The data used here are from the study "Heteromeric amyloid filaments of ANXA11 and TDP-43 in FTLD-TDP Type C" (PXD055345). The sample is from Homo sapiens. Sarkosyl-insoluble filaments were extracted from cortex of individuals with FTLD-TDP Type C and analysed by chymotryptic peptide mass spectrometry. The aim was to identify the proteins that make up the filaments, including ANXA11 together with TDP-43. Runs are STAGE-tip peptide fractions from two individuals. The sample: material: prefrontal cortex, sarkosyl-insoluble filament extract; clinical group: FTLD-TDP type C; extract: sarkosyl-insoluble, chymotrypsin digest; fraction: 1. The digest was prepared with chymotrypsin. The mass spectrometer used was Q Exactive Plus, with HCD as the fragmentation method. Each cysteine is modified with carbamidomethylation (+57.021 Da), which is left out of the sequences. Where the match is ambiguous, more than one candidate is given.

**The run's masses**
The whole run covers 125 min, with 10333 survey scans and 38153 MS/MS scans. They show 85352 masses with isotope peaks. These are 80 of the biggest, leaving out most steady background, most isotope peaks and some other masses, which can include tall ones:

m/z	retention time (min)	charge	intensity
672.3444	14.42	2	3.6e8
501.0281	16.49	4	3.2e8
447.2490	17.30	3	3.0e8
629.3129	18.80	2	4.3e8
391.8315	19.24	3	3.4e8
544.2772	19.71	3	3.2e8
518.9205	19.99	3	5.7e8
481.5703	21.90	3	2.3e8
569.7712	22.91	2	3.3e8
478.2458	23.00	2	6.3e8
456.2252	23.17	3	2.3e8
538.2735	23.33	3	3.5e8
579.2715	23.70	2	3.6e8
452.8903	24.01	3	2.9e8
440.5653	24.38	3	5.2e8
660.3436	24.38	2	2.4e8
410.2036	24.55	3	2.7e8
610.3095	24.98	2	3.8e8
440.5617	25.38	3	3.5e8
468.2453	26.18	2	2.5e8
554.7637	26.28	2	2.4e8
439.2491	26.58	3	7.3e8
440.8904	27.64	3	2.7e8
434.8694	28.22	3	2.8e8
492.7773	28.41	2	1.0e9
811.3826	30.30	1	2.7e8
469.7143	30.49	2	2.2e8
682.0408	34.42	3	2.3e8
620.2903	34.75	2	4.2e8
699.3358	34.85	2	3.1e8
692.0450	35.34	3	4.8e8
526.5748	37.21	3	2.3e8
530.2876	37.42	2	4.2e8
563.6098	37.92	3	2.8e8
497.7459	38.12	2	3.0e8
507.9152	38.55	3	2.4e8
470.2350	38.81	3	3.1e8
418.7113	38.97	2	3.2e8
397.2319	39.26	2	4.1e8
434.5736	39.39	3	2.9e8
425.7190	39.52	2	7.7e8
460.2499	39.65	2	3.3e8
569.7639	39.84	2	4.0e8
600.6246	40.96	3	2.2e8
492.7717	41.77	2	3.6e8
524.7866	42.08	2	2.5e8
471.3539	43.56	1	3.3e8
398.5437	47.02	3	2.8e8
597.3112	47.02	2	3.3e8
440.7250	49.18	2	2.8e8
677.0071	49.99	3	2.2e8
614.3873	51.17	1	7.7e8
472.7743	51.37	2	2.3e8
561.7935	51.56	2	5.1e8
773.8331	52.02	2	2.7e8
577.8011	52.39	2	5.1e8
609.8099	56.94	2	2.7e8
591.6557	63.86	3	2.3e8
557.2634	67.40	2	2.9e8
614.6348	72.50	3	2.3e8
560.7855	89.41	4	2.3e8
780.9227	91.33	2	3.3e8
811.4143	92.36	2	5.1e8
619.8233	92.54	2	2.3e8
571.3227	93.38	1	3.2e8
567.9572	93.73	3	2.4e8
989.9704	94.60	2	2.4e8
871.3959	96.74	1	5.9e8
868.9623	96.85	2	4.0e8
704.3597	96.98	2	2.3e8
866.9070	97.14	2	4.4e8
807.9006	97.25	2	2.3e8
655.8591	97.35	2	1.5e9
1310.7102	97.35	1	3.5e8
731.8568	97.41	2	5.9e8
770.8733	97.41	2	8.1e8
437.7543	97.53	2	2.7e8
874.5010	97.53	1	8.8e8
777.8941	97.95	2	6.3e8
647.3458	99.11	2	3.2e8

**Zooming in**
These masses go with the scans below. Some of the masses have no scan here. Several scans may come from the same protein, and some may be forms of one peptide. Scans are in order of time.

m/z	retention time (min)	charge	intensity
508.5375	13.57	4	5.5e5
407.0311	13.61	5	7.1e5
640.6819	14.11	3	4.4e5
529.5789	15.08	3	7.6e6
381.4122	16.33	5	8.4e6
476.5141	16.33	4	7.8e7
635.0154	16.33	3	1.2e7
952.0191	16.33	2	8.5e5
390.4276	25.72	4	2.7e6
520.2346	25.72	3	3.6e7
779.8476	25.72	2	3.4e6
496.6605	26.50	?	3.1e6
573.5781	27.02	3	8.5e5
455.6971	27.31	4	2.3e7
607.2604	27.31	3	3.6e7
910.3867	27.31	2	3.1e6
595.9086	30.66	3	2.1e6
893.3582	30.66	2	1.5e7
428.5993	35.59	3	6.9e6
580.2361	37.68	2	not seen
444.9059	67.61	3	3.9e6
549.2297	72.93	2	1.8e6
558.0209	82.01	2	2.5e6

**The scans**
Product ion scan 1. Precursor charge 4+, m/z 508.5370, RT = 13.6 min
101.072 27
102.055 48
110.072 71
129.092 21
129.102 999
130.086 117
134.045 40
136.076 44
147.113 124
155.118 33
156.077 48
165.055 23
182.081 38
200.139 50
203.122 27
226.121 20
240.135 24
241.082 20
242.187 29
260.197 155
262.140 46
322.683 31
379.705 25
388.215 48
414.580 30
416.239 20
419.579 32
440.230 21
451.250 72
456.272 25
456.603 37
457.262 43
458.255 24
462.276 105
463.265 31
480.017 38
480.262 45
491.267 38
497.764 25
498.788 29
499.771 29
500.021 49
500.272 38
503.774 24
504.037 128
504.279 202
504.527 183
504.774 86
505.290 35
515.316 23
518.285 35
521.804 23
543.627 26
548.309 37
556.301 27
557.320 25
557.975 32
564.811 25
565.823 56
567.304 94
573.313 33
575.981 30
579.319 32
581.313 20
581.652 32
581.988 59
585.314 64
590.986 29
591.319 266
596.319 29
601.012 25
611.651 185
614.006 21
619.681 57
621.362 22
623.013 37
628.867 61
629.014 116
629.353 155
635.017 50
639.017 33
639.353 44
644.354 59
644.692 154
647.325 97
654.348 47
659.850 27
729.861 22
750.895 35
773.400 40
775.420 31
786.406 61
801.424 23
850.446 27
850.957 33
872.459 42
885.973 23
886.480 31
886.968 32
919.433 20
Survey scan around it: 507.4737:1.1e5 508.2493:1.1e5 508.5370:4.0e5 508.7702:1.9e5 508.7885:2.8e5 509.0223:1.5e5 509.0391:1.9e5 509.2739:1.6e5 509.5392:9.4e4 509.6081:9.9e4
Possible peptides:
  VMRKEEKLNKKEEELK, confident
From: Gap junction alpha-1 protein (GJA1, P17302)
Peak identities: 147.113 -> y1+ | 260.197 -> y2+ | 518.285 -> y4+ | 647.325 -> y5+ | 775.420 -> y6+ | 388.215 -> y6++ | 565.823 -> y9++ | 463.265 -> y11+++ | 601.012 -> y14+++ | 644.692 -> y15+++ | 515.316 -> b4+ | 644.354 -> b5+ | 322.683 -> b5++ | 773.400 -> b6+ | 451.250 -> b7++ | 564.811 -> b9++ | 628.867 -> b10++ | 419.579 -> b10+++ | 462.276 -> b11+++ | 505.290 -> b12+++ | 548.309 -> b13+++ | 886.480 -> b14++ | 591.319 -> b14+++ | 629.014 -> b15+++ | 129.102 -> y1-H2O+ | 130.086 -> y1-NH3+ | 242.187 -> y2-H2O+ | 500.272 -> y4-H2O+ | 379.705 -> y6-NH3++ | 557.320 -> y9-NH3++ | 621.362 -> y10-NH3++ | 498.788 -> b8-H2O++ | 556.301 -> b9-NH3++ | 203.122 -> a2+ | 504.037 -> precursor-H2O++++ | 504.279 -> precursor-NH3++++ | 102.055 -> E immonium | 504.527 -> precursor-NH3++++ M+1 | 504.774 -> precursor-NH3++++ M+2 | 629.353 -> b15+++ M+1

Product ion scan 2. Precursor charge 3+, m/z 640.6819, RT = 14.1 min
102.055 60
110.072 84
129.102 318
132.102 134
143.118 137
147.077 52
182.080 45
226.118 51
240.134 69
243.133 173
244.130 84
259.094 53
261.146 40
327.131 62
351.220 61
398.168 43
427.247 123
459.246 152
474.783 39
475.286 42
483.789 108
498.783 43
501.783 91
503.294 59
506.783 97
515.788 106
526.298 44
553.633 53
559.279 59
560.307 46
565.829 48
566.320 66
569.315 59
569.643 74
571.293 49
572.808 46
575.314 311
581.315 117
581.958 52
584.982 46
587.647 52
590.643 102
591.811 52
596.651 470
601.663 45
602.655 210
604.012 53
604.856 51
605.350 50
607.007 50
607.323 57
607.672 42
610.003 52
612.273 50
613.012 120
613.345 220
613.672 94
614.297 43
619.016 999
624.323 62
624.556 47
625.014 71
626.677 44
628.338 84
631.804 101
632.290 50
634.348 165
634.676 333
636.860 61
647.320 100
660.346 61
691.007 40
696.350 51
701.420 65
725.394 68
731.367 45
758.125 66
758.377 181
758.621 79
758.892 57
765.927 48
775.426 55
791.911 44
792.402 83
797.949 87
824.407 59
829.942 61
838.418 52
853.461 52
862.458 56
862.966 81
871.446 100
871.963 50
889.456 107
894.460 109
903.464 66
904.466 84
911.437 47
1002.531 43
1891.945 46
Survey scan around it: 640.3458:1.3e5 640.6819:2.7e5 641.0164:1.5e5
Possible peptides:
  VM[Oxidation]RKEEKLNKKEEEL with an M+1 precursor, confident
From: Gap junction alpha-1 protein (GJA1, P17302)
Peak identities: 132.102 -> y1+ | 261.146 -> y2+ | 647.320 -> y5+ | 775.426 -> y6+ | 889.456 -> y7+ | 1002.531 -> y8+ | 501.783 -> y8++ | 565.829 -> y9++ | 607.323 -> y14+++ | 660.346 -> b5+ | 459.246 -> b7++ | 515.788 -> b8++ | 572.808 -> b9++ | 636.860 -> b10++ | 829.942 -> b13++ | 894.460 -> b14++ | 243.133 -> y2-H2O+ | 871.446 -> y7-H2O+ | 725.394 -> b6-CH4SO+ | 506.783 -> b8-H2O++ | 628.338 -> b10-NH3++ | 619.016 -> precursor-CH4SO+++ | 634.348 -> precursor-H2O+++ | 634.676 -> precursor-NH3+++ | 102.055 -> E immonium

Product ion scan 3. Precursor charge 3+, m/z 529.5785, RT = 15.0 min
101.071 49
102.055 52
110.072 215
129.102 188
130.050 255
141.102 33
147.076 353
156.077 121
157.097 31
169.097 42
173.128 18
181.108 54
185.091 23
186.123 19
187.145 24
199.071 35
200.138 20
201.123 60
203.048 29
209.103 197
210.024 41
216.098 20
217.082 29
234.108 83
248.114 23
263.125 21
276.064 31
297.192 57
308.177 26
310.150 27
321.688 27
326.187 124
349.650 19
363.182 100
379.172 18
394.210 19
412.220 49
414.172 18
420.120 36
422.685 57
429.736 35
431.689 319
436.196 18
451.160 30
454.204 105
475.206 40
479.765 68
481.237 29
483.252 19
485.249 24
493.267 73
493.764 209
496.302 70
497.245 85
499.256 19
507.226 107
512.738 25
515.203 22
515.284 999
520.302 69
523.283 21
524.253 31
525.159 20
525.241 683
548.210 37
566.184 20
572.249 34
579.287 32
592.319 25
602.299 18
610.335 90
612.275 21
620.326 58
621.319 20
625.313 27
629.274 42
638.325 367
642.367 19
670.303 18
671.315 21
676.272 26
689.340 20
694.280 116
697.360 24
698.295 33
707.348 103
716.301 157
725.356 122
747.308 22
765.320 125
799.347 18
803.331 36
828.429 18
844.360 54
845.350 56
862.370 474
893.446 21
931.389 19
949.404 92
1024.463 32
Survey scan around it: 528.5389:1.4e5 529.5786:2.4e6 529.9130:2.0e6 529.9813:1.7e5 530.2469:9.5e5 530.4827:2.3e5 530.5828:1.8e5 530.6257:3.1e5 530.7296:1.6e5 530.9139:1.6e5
Possible peptides:
  HATSGALSPAKDCGSQ, confident
From: Gap junction alpha-1 protein (GJA1, P17302)
Peak identities: 147.076 -> y1+ | 234.108 -> y2+ | 451.160 -> y4+ | 566.184 -> y5+ | 694.280 -> y6+ | 765.320 -> y7+ | 862.370 -> y8+ | 431.689 -> y8++ | 949.404 -> y9+ | 475.206 -> y9++ | 209.103 -> b2+ | 310.150 -> b3+ | 454.204 -> b5+ | 525.241 -> b6+ | 263.125 -> b6++ | 638.325 -> b7+ | 725.356 -> b8+ | 363.182 -> b8++ | 893.446 -> b10+ | 130.050 -> y1-NH3+ | 216.098 -> y2-H2O+ | 217.082 -> y2-NH3+ | 676.272 -> y6-H2O+ | 747.308 -> y7-H2O+ | 844.360 -> y8-H2O+ | 845.350 -> y8-NH3+ | 422.685 -> y8-H2O++ | 931.389 -> y9-H2O+ | 379.172 -> b4-H2O+ | 436.196 -> b5-H2O+ | 507.226 -> b6-H2O+ | 707.348 -> b8-H2O+ | 181.108 -> a2+ | 497.245 -> a6+ | 610.335 -> a7+ | 697.360 -> a8+ | 141.102 -> internal PA-CO | 157.097 -> internal SP-CO | 169.097 -> internal PA | 173.128 -> internal LS-CO | 185.091 -> internal SP | 200.138 -> internal AK | 201.123 -> internal LS | 276.064 -> internal DC | 297.192 -> internal PAK | 412.220 -> internal PAKD | 420.120 -> internal DCGS | 572.249 -> internal PAKDC | 629.274 -> internal PAKDCG | 101.071 -> Q immonium | 110.072 -> H immonium

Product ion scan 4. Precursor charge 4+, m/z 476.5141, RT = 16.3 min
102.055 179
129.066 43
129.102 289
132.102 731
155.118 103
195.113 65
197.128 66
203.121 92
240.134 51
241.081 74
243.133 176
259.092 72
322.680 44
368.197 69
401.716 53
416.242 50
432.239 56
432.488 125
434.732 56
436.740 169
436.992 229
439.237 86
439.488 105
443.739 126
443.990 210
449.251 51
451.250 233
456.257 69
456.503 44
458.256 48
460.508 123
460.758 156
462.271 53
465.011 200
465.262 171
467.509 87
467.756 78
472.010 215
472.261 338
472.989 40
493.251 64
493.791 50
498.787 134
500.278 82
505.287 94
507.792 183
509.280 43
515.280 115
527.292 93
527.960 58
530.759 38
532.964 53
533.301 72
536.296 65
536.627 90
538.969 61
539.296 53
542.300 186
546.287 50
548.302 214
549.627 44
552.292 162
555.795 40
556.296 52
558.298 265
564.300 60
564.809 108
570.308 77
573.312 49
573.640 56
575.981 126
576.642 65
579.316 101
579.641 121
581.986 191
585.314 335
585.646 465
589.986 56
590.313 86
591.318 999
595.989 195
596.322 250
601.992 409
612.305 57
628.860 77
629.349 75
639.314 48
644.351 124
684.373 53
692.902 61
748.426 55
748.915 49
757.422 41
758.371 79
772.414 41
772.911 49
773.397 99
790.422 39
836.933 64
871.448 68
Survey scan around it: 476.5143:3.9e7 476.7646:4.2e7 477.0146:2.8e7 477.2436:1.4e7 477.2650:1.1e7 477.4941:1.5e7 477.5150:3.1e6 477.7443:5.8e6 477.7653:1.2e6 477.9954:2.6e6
Relative to scan 1, this peptide measures about 128.09 Da lighter. Recurring here: that scan's b6+, b7++, b9++, b10++, b11+++, b12+++, b13+++ and b14+++. Moved by the same mass, divided by the ion's charge: that scan's y2+ to 132.102 (y1+ here), y15+++ to 601.992 (y14+++ here).
Possible peptides:
  VMRKEEKLNKKEEEL, confident
From: Gap junction alpha-1 protein (GJA1, P17302)
Peak identities: 132.102 -> y1+ | 601.992 -> y14+++ | 644.351 -> b5+ | 322.680 -> b5++ | 773.397 -> b6+ | 451.250 -> b7++ | 507.792 -> b8++ | 564.809 -> b9++ | 628.860 -> b10++ | 692.902 -> b11++ | 462.271 -> b11+++ | 757.422 -> b12++ | 505.287 -> b12+++ | 548.302 -> b13+++ | 591.318 -> b14+++ | 243.133 -> y2-H2O+ | 871.448 -> y7-H2O+ | 498.787 -> b8-H2O++ | 556.296 -> b9-NH3++ | 748.426 -> b12-H2O++ | 748.915 -> b12-NH3++ | 203.121 -> a2+ | 472.010 -> precursor-H2O++++ | 472.261 -> precursor-NH3++++ | 416.242 -> internal MRK | 500.278 -> internal NKKE | 515.280 -> internal KEEK | 102.055 -> E immonium

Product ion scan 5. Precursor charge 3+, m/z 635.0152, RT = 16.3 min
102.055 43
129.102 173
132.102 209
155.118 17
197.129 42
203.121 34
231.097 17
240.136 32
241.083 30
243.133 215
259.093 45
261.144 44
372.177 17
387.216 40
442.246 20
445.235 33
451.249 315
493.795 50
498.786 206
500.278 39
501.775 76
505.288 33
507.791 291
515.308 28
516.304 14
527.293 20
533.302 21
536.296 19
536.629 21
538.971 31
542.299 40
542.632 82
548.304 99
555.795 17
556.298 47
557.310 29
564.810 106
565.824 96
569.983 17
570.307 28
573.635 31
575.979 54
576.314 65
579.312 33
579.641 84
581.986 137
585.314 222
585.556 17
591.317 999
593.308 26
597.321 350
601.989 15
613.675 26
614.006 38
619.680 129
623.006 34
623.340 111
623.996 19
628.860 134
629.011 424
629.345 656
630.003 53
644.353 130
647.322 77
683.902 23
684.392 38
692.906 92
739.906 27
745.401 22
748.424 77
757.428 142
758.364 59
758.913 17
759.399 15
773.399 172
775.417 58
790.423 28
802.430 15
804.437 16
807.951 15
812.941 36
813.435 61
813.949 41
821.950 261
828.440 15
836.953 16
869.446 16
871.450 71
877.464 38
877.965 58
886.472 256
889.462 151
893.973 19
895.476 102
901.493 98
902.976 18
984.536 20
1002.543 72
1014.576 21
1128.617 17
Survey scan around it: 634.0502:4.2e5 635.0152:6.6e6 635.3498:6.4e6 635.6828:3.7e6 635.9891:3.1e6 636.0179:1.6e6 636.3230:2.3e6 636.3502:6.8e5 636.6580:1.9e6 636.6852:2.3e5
The same neutral mass as scan 4, at another charge and at about the same time. Shared peaks include that scan's b7++, b8++, b9++, b10++, b11++, b12++, y1+ and y14+++.
Possible peptides:
  VMRKEEKLNKKEEEL, confident
From: Gap junction alpha-1 protein (GJA1, P17302)
Peak identities: 132.102 -> y1+ | 261.144 -> y2+ | 647.322 -> y5+ | 775.417 -> y6+ | 889.462 -> y7+ | 445.235 -> y7++ | 1002.543 -> y8+ | 501.775 -> y8++ | 565.824 -> y9++ | 758.913 -> y12++ | 601.989 -> y14+++ | 387.216 -> b3+ | 515.308 -> b4+ | 644.353 -> b5+ | 773.399 -> b6+ | 901.493 -> b7+ | 451.249 -> b7++ | 1014.576 -> b8+ | 507.791 -> b8++ | 1128.617 -> b9+ | 564.810 -> b9++ | 628.860 -> b10++ | 692.906 -> b11++ | 757.428 -> b12++ | 821.950 -> b13++ | 886.472 -> b14++ | 243.133 -> y2-H2O+ | 372.177 -> y3-H2O+ | 871.450 -> y7-H2O+ | 984.536 -> y8-H2O+ | 557.310 -> y9-NH3++ | 893.973 -> y14-NH3++ | 442.246 -> b7-H2O++ | 498.786 -> b8-H2O++ | 556.298 -> b9-NH3++ | 683.902 -> b11-H2O++ | 684.392 -> b11-NH3++ | 748.424 -> b12-H2O++ | 812.941 -> b13-H2O++ | 813.435 -> b13-NH3++ | 877.464 -> b14-H2O++ | 877.965 -> b14-NH3++ | 203.121 -> a2+ | 745.401 -> a6+ | 629.011 -> precursor-H2O+++ | 629.345 -> precursor-NH3+++ | 231.097 -> internal EE-CO | 241.083 -> internal EE-H2O | 259.093 -> internal EE | 500.278 -> internal NKKE | 102.055 -> E immonium

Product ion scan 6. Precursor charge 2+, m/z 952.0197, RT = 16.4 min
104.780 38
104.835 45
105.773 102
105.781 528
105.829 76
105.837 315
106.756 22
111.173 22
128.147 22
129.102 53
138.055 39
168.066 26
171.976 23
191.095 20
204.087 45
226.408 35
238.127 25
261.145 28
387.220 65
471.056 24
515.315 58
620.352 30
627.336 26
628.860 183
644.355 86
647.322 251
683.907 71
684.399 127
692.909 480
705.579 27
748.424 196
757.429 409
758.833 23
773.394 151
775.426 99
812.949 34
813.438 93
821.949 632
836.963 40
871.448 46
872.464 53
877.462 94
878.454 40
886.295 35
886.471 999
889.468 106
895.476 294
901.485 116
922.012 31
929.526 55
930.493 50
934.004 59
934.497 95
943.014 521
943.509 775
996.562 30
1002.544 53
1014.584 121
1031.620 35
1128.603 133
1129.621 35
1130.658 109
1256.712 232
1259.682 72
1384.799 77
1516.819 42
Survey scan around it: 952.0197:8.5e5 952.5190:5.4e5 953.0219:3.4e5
Same neutral mass as scan 5, at another charge and at about the same time. Shared peaks include that scan's b12++, b13++, b14++, y2+, y5+, y6+, y7+ and y8+.
Possible peptides:
  VMRKEEKLNKKEEEL, confident
From: Gap junction alpha-1 protein (GJA1, P17302)
Peak identities: 261.145 -> y2+ | 647.322 -> y5+ | 775.426 -> y6+ | 889.468 -> y7+ | 1002.544 -> y8+ | 1130.658 -> y9+ | 1259.682 -> y10+ | 1516.819 -> y12+ | 836.963 -> y13++ | 387.220 -> b3+ | 515.315 -> b4+ | 644.355 -> b5+ | 773.394 -> b6+ | 901.485 -> b7+ | 1014.584 -> b8+ | 1128.603 -> b9+ | 1256.712 -> b10+ | 628.860 -> b10++ | 1384.799 -> b11+ | 692.909 -> b11++ | 757.429 -> b12++ | 821.949 -> b13++ | 886.471 -> b14++ | 871.448 -> y7-H2O+ | 627.336 -> b5-NH3+ | 996.562 -> b8-H2O+ | 620.352 -> b10-NH3++ | 683.907 -> b11-H2O++ | 684.399 -> b11-NH3++ | 748.424 -> b12-H2O++ | 812.949 -> b13-H2O++ | 813.438 -> b13-NH3++ | 877.462 -> b14-H2O++ | 943.014 -> precursor-H2O++ | 943.509 -> precursor-NH3++

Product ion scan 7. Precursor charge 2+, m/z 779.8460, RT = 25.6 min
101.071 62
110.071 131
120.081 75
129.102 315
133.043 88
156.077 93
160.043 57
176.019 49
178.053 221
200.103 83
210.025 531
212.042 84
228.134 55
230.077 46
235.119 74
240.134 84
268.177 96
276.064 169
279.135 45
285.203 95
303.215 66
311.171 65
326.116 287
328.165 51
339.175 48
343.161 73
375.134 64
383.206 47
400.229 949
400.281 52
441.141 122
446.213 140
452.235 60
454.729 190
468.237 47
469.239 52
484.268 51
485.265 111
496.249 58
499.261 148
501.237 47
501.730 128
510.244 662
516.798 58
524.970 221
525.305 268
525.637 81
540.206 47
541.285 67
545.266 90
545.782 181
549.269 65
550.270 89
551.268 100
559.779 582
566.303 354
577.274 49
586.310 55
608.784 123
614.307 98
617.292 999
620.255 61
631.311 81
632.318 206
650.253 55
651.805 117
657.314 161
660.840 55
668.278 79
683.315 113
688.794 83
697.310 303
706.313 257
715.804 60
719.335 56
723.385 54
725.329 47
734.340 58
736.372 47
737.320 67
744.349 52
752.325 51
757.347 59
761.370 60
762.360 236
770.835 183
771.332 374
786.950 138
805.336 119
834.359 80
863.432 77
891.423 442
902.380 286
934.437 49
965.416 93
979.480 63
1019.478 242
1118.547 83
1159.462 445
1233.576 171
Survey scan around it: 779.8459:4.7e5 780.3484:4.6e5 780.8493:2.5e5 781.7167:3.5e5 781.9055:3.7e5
Possible peptides:
  KRDPCPHQVDCF, confident
From: Gap junction alpha-1 protein (GJA1, P17302)
Peak identities: 326.116 -> y2+ | 441.141 -> y3+ | 540.206 -> y4+ | 668.278 -> y5+ | 805.336 -> y6+ | 902.380 -> y7+ | 1159.462 -> y9+ | 715.804 -> y11++ | 285.203 -> b2+ | 400.229 -> b3+ | 657.314 -> b5+ | 891.423 -> b7+ | 446.213 -> b7++ | 1019.478 -> b8+ | 510.244 -> b8++ | 1118.547 -> b9+ | 559.779 -> b9++ | 1233.576 -> b10+ | 617.292 -> b10++ | 697.310 -> b11++ | 650.253 -> y5-H2O+ | 268.177 -> b2-NH3+ | 383.206 -> b3-NH3+ | 501.237 -> b8-H2O++ | 501.730 -> b8-NH3++ | 551.268 -> b9-NH3++ | 608.784 -> b10-NH3++ | 688.794 -> b11-NH3++ | 863.432 -> a7+ | 770.835 -> precursor-H2O++ | 771.332 -> precursor-NH3++ | 228.134 -> internal QV | 235.119 -> internal PH | 276.064 -> internal DC | 343.161 -> internal QVD | 375.134 -> internal VDC | 577.274 -> internal PHQVD | 620.255 -> internal PCPHQ | 101.071 -> Q immonium | 110.071 -> H immonium | 120.081 -> F immonium | 133.043 -> C(cam) immonium

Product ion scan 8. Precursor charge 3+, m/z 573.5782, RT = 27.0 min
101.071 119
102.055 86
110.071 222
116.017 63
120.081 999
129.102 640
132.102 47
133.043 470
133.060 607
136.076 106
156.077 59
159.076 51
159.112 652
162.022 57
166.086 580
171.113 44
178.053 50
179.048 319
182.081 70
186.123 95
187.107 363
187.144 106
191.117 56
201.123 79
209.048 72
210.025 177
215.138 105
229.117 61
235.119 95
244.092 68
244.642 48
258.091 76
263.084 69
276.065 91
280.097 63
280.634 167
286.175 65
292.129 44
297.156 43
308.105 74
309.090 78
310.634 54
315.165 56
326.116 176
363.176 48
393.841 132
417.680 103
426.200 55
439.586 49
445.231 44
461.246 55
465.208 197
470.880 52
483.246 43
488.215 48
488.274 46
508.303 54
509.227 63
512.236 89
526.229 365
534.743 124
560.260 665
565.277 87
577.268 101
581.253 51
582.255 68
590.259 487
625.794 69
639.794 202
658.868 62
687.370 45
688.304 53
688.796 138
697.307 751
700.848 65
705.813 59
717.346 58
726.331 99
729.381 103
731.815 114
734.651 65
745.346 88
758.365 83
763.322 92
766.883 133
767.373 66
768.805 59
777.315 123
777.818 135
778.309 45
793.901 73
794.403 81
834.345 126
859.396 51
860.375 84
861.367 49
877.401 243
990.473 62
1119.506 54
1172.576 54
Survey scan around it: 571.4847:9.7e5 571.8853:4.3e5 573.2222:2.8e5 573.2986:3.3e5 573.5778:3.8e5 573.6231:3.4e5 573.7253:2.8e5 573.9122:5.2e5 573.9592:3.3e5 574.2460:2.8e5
Compared with scan 7, this peptide measures about 160.04 Da heavier. Recurring here: that scan's y2+. Shifted by that mass, divided by the ion's charge: that scan's b2+ to 445.231 (b3+ here), b3+ to 560.260 (b4+ here), b7++ to 526.229 (b8++ here), b8++ to 590.259 (b9++ here), b9++ to 639.794 (b10++ here).
Possible peptides:
  CKRDPCPHQVDCF, confident
From: Gap junction alpha-1 protein (GJA1, P17302)
Peak identities: 166.086 -> y1+ | 326.116 -> y2+ | 445.231 -> b3+ | 560.260 -> b4+ | 280.634 -> b4++ | 526.229 -> b8++ | 590.259 -> b9++ | 639.794 -> b10++ | 697.307 -> b11++ | 777.315 -> b12++ | 308.105 -> y2-H2O+ | 581.253 -> b9-H2O++ | 688.304 -> b11-H2O++ | 688.796 -> b11-NH3++ | 768.805 -> b12-NH3++ | 133.043 -> a1+ | 363.176 -> internal PHQ | 577.268 -> internal PHQVD | 101.071 -> Q immonium | 110.071 -> H immonium | 120.081 -> F immonium | 777.818 -> b12++ M+1

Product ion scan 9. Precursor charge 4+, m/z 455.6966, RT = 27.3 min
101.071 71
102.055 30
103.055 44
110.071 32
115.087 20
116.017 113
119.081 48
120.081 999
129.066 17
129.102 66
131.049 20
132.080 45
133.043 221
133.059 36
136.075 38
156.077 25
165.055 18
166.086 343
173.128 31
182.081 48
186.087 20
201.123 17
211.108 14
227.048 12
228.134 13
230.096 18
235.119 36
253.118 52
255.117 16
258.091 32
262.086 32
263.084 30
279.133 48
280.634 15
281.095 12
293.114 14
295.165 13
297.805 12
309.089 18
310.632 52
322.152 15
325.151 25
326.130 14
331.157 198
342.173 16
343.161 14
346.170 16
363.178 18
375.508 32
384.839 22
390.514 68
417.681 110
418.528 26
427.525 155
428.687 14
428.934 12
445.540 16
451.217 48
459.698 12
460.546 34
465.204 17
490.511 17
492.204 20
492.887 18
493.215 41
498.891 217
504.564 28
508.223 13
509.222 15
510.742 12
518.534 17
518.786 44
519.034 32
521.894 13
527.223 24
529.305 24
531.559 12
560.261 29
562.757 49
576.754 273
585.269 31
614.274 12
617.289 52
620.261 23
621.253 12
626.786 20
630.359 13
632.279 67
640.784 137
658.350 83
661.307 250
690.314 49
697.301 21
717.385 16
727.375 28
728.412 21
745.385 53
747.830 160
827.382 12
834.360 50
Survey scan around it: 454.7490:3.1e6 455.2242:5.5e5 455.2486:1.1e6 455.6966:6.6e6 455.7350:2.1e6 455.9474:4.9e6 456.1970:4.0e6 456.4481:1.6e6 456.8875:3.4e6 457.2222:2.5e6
Against scan 8, the neutral mass is about 101.04 Da heavier. Shared peaks include scan 8's y1+. Shifted by that mass, divided by the ion's charge: that scan's b4+ to 661.307 (b5+ here), b4++ to 331.157 (b5++ here), b8++ to 576.754 (b9++ here), b9++ to 640.784 (b10++ here), b10++ to 690.314 (b11++ here).
Possible peptides:
  TCKRDPCPHQVDCF, confident
From: Gap junction alpha-1 protein (GJA1, P17302)
Peak identities: 166.086 -> y1+ | 262.086 -> b2+ | 661.307 -> b5+ | 331.157 -> b5++ | 459.698 -> b7++ | 508.223 -> b8++ | 576.754 -> b9++ | 384.839 -> b9+++ | 640.784 -> b10++ | 427.525 -> b10+++ | 690.314 -> b11++ | 460.546 -> b11+++ | 747.830 -> b12++ | 498.891 -> b12+++ | 322.152 -> b5-H2O++ | 228.134 -> internal QV | 230.096 -> internal PC-CO | 235.119 -> internal PH | 258.091 -> internal PC | 343.161 -> internal QVD | 363.178 -> internal PHQ | 492.204 -> internal PCPH | 560.261 -> internal CKRD | 620.261 -> internal PCPHQ | 101.071 -> Q immonium | 110.071 -> H immonium | 120.081 -> F immonium | 133.043 -> C(cam) immonium

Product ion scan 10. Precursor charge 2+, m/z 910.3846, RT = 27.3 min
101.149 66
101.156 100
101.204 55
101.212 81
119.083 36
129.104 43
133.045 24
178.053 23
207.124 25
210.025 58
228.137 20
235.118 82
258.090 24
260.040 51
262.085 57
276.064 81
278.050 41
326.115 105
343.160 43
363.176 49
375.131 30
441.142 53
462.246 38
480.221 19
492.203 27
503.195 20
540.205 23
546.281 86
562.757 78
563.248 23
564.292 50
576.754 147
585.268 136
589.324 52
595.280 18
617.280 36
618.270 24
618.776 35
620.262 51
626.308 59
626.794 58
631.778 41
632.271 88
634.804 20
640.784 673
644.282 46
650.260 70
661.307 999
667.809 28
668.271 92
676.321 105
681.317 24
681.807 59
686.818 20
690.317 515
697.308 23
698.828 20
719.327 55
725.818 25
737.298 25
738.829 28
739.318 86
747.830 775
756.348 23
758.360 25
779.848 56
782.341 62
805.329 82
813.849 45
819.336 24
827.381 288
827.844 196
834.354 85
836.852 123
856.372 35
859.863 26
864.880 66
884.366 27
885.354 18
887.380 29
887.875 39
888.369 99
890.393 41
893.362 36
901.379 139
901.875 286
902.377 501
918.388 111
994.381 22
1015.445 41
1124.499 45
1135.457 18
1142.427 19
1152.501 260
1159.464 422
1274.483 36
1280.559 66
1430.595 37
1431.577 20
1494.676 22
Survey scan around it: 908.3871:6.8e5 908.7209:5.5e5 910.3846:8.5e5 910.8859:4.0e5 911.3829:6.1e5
Same neutral mass as scan 9, at another charge and at about the same time. The peaks in common include that scan's b2+, b5+, b9++, b10++, b11++ and b12++.
Possible peptides:
  TCKRDPCPHQVDCF, confident
From: Gap junction alpha-1 protein (GJA1, P17302)
Peak identities: 326.115 -> y2+ | 441.142 -> y3+ | 668.271 -> y5+ | 805.329 -> y6+ | 902.377 -> y7+ | 1159.464 -> y9+ | 1274.483 -> y10+ | 1430.595 -> y11+ | 779.848 -> y12++ | 859.863 -> y13++ | 262.085 -> b2+ | 546.281 -> b4+ | 661.307 -> b5+ | 758.360 -> b6+ | 918.388 -> b7+ | 1015.445 -> b8+ | 1152.501 -> b9+ | 576.754 -> b9++ | 1280.559 -> b10+ | 640.784 -> b10++ | 690.317 -> b11++ | 747.830 -> b12++ | 827.844 -> b13++ | 650.260 -> y5-H2O+ | 884.366 -> y7-H2O+ | 885.354 -> y7-NH3+ | 1142.427 -> y9-NH3+ | 644.282 -> b5-NH3+ | 631.778 -> b10-H2O++ | 632.271 -> b10-NH3++ | 681.317 -> b11-H2O++ | 681.807 -> b11-NH3++ | 738.829 -> b12-H2O++ | 739.318 -> b12-NH3++ | 819.336 -> b13-NH3++ | 890.393 -> a7+ | 1124.499 -> a9+ | 901.379 -> precursor-H2O++ | 901.875 -> precursor-NH3++ | 207.124 -> internal PH-CO | 235.118 -> internal PH | 258.090 -> internal PC | 276.064 -> internal DC | 343.160 -> internal QVD | 363.176 -> internal PHQ | 375.131 -> internal VDC | 462.246 -> internal PHQV | 480.221 -> internal HQVD | 492.203 -> internal PCPH | 620.262 -> internal PCPHQ | 719.327 -> internal PCPHQV | 737.298 -> internal PHQVDC

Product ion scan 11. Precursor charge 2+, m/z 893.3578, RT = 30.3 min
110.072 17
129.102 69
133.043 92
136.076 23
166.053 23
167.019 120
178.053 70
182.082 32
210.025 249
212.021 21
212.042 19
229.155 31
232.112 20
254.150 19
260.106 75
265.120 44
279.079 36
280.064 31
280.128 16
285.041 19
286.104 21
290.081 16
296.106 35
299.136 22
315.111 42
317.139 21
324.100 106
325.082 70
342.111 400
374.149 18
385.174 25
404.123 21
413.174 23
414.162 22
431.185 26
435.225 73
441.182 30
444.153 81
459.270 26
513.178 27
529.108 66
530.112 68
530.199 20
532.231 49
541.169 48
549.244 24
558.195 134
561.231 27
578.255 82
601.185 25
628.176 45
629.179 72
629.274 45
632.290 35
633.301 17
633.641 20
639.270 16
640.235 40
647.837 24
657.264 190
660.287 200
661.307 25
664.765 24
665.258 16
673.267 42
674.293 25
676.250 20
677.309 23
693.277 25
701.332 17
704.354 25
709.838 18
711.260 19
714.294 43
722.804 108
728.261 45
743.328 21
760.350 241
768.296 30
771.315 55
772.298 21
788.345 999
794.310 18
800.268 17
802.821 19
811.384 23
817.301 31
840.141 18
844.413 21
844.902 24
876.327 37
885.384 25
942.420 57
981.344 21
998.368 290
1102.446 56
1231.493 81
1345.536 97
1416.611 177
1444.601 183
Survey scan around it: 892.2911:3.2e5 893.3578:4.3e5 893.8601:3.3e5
Possible peptides:
  RCNTQQPGCENVCY, confident
From: Gap junction alpha-1 protein (GJA1, P17302)
Peak identities: 182.082 -> y1+ | 342.111 -> y2+ | 441.182 -> y3+ | 998.368 -> y8+ | 317.139 -> b2+ | 431.185 -> b3+ | 532.231 -> b4+ | 660.287 -> b5+ | 788.345 -> b6+ | 942.420 -> b8+ | 1102.446 -> b9+ | 1231.493 -> b10+ | 1345.536 -> b11+ | 673.267 -> b11++ | 1444.601 -> b12+ | 722.804 -> b12++ | 802.821 -> b13++ | 324.100 -> y2-H2O+ | 981.344 -> y8-NH3+ | 413.174 -> b3-H2O+ | 771.315 -> b6-NH3+ | 714.294 -> b12-NH3++ | 794.310 -> b13-NH3++ | 632.290 -> a5+ | 760.350 -> a6+ | 1416.611 -> a12+ | 232.112 -> internal VC-CO | 260.106 -> internal VC | 290.081 -> internal CE | 315.111 -> internal PGC | 374.149 -> internal NVC | 404.123 -> internal CEN | 444.153 -> internal PGCE | 558.195 -> internal PGCEN | 657.264 -> internal PGCENV | 133.043 -> C(cam) immonium | 136.076 -> Y immonium

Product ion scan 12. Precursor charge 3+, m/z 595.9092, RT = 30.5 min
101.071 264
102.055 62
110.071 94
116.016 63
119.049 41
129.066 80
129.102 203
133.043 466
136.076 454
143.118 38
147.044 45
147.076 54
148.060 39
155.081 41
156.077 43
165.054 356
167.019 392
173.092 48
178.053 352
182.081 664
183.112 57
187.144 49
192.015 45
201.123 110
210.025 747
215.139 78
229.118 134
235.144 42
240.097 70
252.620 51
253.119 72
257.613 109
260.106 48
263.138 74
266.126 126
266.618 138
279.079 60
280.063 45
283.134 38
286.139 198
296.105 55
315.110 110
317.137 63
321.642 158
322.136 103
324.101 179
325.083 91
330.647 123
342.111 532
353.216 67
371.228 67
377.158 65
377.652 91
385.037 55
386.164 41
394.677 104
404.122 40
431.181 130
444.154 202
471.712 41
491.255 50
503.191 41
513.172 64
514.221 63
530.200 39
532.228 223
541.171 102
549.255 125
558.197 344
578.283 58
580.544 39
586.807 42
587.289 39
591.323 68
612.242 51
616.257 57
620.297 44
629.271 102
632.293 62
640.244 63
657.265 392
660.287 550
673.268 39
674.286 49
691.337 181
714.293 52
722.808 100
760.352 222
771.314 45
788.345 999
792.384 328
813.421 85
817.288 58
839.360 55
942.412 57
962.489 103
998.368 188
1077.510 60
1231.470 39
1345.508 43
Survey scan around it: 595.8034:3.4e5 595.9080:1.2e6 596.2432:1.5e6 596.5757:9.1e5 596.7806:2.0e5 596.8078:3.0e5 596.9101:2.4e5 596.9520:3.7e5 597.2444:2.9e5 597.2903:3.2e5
Same neutral mass as scan 11, in a different charge state and at about the same time. Recurring here: scan 11's b5+, b6+, b8+, b11++, b12++, y1+, y2+ and y8+.
Possible peptides:
  RCNTQQPGCENVCY, confident
From: Gap junction alpha-1 protein (GJA1, P17302)
Peak identities: 182.081 -> y1+ | 342.111 -> y2+ | 998.368 -> y8+ | 317.137 -> b2+ | 431.181 -> b3+ | 532.228 -> b4+ | 266.618 -> b4++ | 660.287 -> b5+ | 330.647 -> b5++ | 788.345 -> b6+ | 394.677 -> b6++ | 942.412 -> b8+ | 471.712 -> b8++ | 616.257 -> b10++ | 673.268 -> b11++ | 722.808 -> b12++ | 324.101 -> y2-H2O+ | 514.221 -> b4-H2O+ | 257.613 -> b4-H2O++ | 321.642 -> b5-H2O++ | 322.136 -> b5-NH3++ | 771.314 -> b6-NH3+ | 386.164 -> b6-NH3++ | 714.293 -> b12-NH3++ | 632.293 -> a5+ | 760.352 -> a6+ | 315.110 -> internal PGC | 404.122 -> internal CEN | 444.154 -> internal PGCE | 503.191 -> internal CENV | 558.197 -> internal PGCEN | 657.265 -> internal PGCENV | 101.071 -> Q immonium | 102.055 -> E immonium | 133.043 -> C(cam) immonium | 136.076 -> Y immonium

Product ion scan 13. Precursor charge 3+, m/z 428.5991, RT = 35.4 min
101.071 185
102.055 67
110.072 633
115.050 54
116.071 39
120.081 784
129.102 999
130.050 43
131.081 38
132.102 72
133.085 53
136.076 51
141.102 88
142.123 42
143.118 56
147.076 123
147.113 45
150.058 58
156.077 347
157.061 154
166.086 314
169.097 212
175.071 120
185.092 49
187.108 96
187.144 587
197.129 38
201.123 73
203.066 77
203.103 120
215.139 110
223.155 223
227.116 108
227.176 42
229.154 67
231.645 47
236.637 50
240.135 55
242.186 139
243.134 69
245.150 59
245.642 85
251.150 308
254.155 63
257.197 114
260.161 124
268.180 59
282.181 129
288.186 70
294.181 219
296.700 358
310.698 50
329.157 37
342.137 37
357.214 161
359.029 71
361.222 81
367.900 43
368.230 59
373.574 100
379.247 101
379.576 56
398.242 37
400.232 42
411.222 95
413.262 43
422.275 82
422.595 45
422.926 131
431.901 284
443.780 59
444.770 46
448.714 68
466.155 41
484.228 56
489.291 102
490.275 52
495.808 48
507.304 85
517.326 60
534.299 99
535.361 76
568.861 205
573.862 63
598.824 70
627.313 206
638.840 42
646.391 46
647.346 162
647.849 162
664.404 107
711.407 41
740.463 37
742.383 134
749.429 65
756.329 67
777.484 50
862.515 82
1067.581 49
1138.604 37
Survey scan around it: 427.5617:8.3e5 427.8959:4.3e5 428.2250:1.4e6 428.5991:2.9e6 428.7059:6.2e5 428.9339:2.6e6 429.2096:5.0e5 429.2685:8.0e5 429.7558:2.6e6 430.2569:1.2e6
Possible peptides:
  HLKQIEIKKF, confident
From: Gap junction alpha-1 protein (GJA1, P17302)
Peak identities: 166.086 -> y1+ | 294.181 -> y2+ | 422.275 -> y3+ | 535.361 -> y4+ | 268.180 -> y4++ | 664.404 -> y5+ | 777.484 -> y6+ | 517.326 -> y8++ | 573.862 -> y9++ | 251.150 -> b2+ | 379.247 -> b3+ | 507.304 -> b4+ | 254.155 -> b4++ | 310.698 -> b5++ | 749.429 -> b6+ | 862.515 -> b7+ | 495.808 -> b8++ | 646.391 -> y5-H2O+ | 489.291 -> b4-H2O+ | 490.275 -> b4-NH3+ | 245.150 -> b4-H2O++ | 245.642 -> b4-NH3++ | 223.155 -> a2+ | 422.595 -> precursor-H2O+++ | 422.926 -> precursor-NH3+++ | 101.071 -> Q immonium | 102.055 -> E immonium | 110.072 -> H immonium | 120.081 -> F immonium

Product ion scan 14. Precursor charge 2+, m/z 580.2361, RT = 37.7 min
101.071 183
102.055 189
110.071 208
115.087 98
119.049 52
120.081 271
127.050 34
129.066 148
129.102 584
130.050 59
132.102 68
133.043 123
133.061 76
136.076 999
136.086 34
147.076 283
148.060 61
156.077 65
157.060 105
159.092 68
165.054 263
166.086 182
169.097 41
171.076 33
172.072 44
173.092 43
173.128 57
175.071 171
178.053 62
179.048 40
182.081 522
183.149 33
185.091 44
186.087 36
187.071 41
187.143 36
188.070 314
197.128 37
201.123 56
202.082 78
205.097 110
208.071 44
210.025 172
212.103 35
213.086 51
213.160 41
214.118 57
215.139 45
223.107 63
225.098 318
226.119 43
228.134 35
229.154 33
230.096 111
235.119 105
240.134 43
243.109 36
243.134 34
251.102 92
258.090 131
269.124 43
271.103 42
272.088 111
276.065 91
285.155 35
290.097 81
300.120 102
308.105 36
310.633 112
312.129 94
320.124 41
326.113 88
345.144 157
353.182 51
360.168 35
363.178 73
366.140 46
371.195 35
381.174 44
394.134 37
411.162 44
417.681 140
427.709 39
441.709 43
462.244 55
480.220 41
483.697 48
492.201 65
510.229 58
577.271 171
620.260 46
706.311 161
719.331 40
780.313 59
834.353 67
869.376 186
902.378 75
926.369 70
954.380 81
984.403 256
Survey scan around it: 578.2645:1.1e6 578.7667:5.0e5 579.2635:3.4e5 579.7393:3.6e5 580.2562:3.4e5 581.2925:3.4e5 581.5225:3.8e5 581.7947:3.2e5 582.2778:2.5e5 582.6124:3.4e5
Relative to scan 7, this peptide measures about 399.22 Da lighter. The peaks in common include that scan's y2+ and y7+. Moved by the same mass, divided by the ion's charge: scan 7's b5+ to 258.090 (b2+ here), b7+ to 492.201 (b4+ here), b8+ to 620.260 (b5+ here), b8++ to 310.633 (b5++ here), b9+ to 719.331 (b6+ here).
Possible peptides:
  PCPHQVDCF, probable
From: Gap junction alpha-1 protein (GJA1, P17302)
Peak identities: 166.086 -> y1+ | 326.113 -> y2+ | 902.378 -> y7+ | 258.090 -> b2+ | 492.201 -> b4+ | 620.260 -> b5+ | 310.633 -> b5++ | 719.331 -> b6+ | 360.168 -> b6++ | 834.353 -> b7+ | 417.681 -> b7++ | 308.105 -> y2-H2O+ | 230.096 -> a2+ | 101.071 -> Q immonium | 110.071 -> H immonium | 120.081 -> F immonium | 133.043 -> C(cam) immonium

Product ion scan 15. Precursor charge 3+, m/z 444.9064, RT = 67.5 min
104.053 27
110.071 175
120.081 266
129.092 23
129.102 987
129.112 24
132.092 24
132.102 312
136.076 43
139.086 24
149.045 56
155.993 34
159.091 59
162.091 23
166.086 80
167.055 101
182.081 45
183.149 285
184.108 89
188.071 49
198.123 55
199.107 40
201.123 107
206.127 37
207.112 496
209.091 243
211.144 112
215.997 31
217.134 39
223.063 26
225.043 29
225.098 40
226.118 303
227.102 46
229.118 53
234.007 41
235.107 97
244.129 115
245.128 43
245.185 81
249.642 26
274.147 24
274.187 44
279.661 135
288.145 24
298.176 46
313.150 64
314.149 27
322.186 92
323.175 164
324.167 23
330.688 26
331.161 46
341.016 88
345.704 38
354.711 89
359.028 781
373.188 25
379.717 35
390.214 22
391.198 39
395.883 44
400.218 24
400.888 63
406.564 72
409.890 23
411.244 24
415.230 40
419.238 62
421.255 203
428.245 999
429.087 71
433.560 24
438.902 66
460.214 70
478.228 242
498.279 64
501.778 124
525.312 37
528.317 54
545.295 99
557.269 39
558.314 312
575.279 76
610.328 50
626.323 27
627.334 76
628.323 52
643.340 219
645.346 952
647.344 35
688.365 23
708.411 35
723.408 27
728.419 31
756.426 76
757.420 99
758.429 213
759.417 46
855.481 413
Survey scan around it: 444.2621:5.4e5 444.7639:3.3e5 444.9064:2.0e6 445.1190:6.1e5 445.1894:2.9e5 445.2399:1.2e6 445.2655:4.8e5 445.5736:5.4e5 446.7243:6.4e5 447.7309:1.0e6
Possible peptides:
  DKSFPISHVRF, confident
From: Gap junction alpha-1 protein (GJA1, P17302)
Peak identities: 166.086 -> y1+ | 322.186 -> y2+ | 421.255 -> y3+ | 558.314 -> y4+ | 279.661 -> y4++ | 645.346 -> y5+ | 323.175 -> y5++ | 758.429 -> y6+ | 379.717 -> y6++ | 855.481 -> y7+ | 428.245 -> y7++ | 501.778 -> y8++ | 545.295 -> y9++ | 406.564 -> y10+++ | 244.129 -> b2+ | 331.161 -> b3+ | 478.228 -> b4+ | 575.279 -> b5+ | 288.145 -> b5++ | 688.365 -> b6+ | 627.334 -> y5-H2O+ | 628.323 -> y5-NH3+ | 419.238 -> y7-H2O++ | 226.118 -> b2-H2O+ | 227.102 -> b2-NH3+ | 313.150 -> b3-H2O+ | 460.214 -> b4-H2O+ | 557.269 -> b5-H2O+ | 438.902 -> precursor-H2O+++ | 183.149 -> internal PI-CO | 201.123 -> internal IS | 207.112 -> internal SF-CO | 211.144 -> internal PI | 217.134 -> internal FP-CO | 225.098 -> internal SH | 235.107 -> internal SF | 245.128 -> internal FP | 298.176 -> internal PIS | 324.167 -> internal SHV | 110.071 -> H immonium | 120.081 -> F immonium | 129.112 -> R immonium

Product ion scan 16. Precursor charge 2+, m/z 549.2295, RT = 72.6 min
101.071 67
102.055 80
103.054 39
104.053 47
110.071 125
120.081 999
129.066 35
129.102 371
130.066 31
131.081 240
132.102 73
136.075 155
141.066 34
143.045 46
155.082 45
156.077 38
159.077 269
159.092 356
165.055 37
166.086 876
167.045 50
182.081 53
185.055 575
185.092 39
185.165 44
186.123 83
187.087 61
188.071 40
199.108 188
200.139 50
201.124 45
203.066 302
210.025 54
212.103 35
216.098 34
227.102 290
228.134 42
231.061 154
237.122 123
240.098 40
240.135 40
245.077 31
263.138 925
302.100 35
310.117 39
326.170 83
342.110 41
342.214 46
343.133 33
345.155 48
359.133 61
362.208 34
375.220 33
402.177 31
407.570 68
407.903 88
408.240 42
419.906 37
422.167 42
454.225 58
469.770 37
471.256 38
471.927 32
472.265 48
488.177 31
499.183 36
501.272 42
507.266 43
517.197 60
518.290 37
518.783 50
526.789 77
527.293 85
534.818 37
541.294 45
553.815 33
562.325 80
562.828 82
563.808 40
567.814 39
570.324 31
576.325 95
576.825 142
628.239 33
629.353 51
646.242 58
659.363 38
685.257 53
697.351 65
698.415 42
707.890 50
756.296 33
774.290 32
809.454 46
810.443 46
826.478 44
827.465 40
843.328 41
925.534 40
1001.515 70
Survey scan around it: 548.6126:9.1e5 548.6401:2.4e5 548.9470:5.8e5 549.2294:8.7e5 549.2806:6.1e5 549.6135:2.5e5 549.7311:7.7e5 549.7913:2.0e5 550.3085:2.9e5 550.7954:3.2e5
Possible peptides:
  SAWGDEQSAF, confident
From: Gap junction alpha-1 protein (GJA1, P17302)
Peak identities: 166.086 -> y1+ | 237.122 -> y2+ | 159.077 -> b2+ | 345.155 -> b3+ | 402.177 -> b4+ | 517.197 -> b5+ | 646.242 -> b6+ | 774.290 -> b7+ | 141.066 -> b2-H2O+ | 499.183 -> b5-H2O+ | 628.239 -> b6-H2O+ | 756.296 -> b7-H2O+ | 843.328 -> b8-H2O+ | 131.081 -> a2+ | 359.133 -> internal WGD | 488.177 -> internal WGDE | 101.071 -> Q immonium | 102.055 -> E immonium | 120.081 -> F immonium | 159.092 -> W immonium

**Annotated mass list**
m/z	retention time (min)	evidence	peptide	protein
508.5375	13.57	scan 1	VMRKEEKLNKKEEELK	GJA1
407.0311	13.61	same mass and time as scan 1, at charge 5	VMRKEEKLNKKEEELK	GJA1
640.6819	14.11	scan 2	VM[Oxidation]RKEEKLNKKEEEL with an M+1 precursor	GJA1
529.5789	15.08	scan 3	HATSGALSPAKDCGSQ	GJA1
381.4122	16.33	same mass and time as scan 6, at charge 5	VMRKEEKLNKKEEEL	GJA1
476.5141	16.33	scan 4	VMRKEEKLNKKEEEL	GJA1
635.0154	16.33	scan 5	VMRKEEKLNKKEEEL	GJA1
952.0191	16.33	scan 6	VMRKEEKLNKKEEEL	GJA1
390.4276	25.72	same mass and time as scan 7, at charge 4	KRDPCPHQVDCF	GJA1
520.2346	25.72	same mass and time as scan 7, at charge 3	KRDPCPHQVDCF	GJA1
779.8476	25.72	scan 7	KRDPCPHQVDCF	GJA1
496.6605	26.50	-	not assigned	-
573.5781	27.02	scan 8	CKRDPCPHQVDCF	GJA1
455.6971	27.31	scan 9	TCKRDPCPHQVDCF	GJA1
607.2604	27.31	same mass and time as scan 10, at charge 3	TCKRDPCPHQVDCF	GJA1
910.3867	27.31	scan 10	TCKRDPCPHQVDCF	GJA1
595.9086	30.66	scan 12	RCNTQQPGCENVCY	GJA1
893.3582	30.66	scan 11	RCNTQQPGCENVCY	GJA1
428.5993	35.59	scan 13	HLKQIEIKKF	GJA1
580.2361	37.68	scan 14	PCPHQVDCF	GJA1
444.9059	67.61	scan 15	DKSFPISHVRF	GJA1
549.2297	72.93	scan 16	SAWGDEQSAF	GJA1
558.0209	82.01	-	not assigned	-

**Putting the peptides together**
- Scans 1, 2, 3, 4, 5, 6, 7, 8, 9, 10, 11, 12, 13, 14, 15 and 16: 11 peptides of Gap junction alpha-1 protein (GJA1, P17302). These scans cover residues 43-77, 99-114, 126-135, 186-199 and 248-263 of its 382 residues.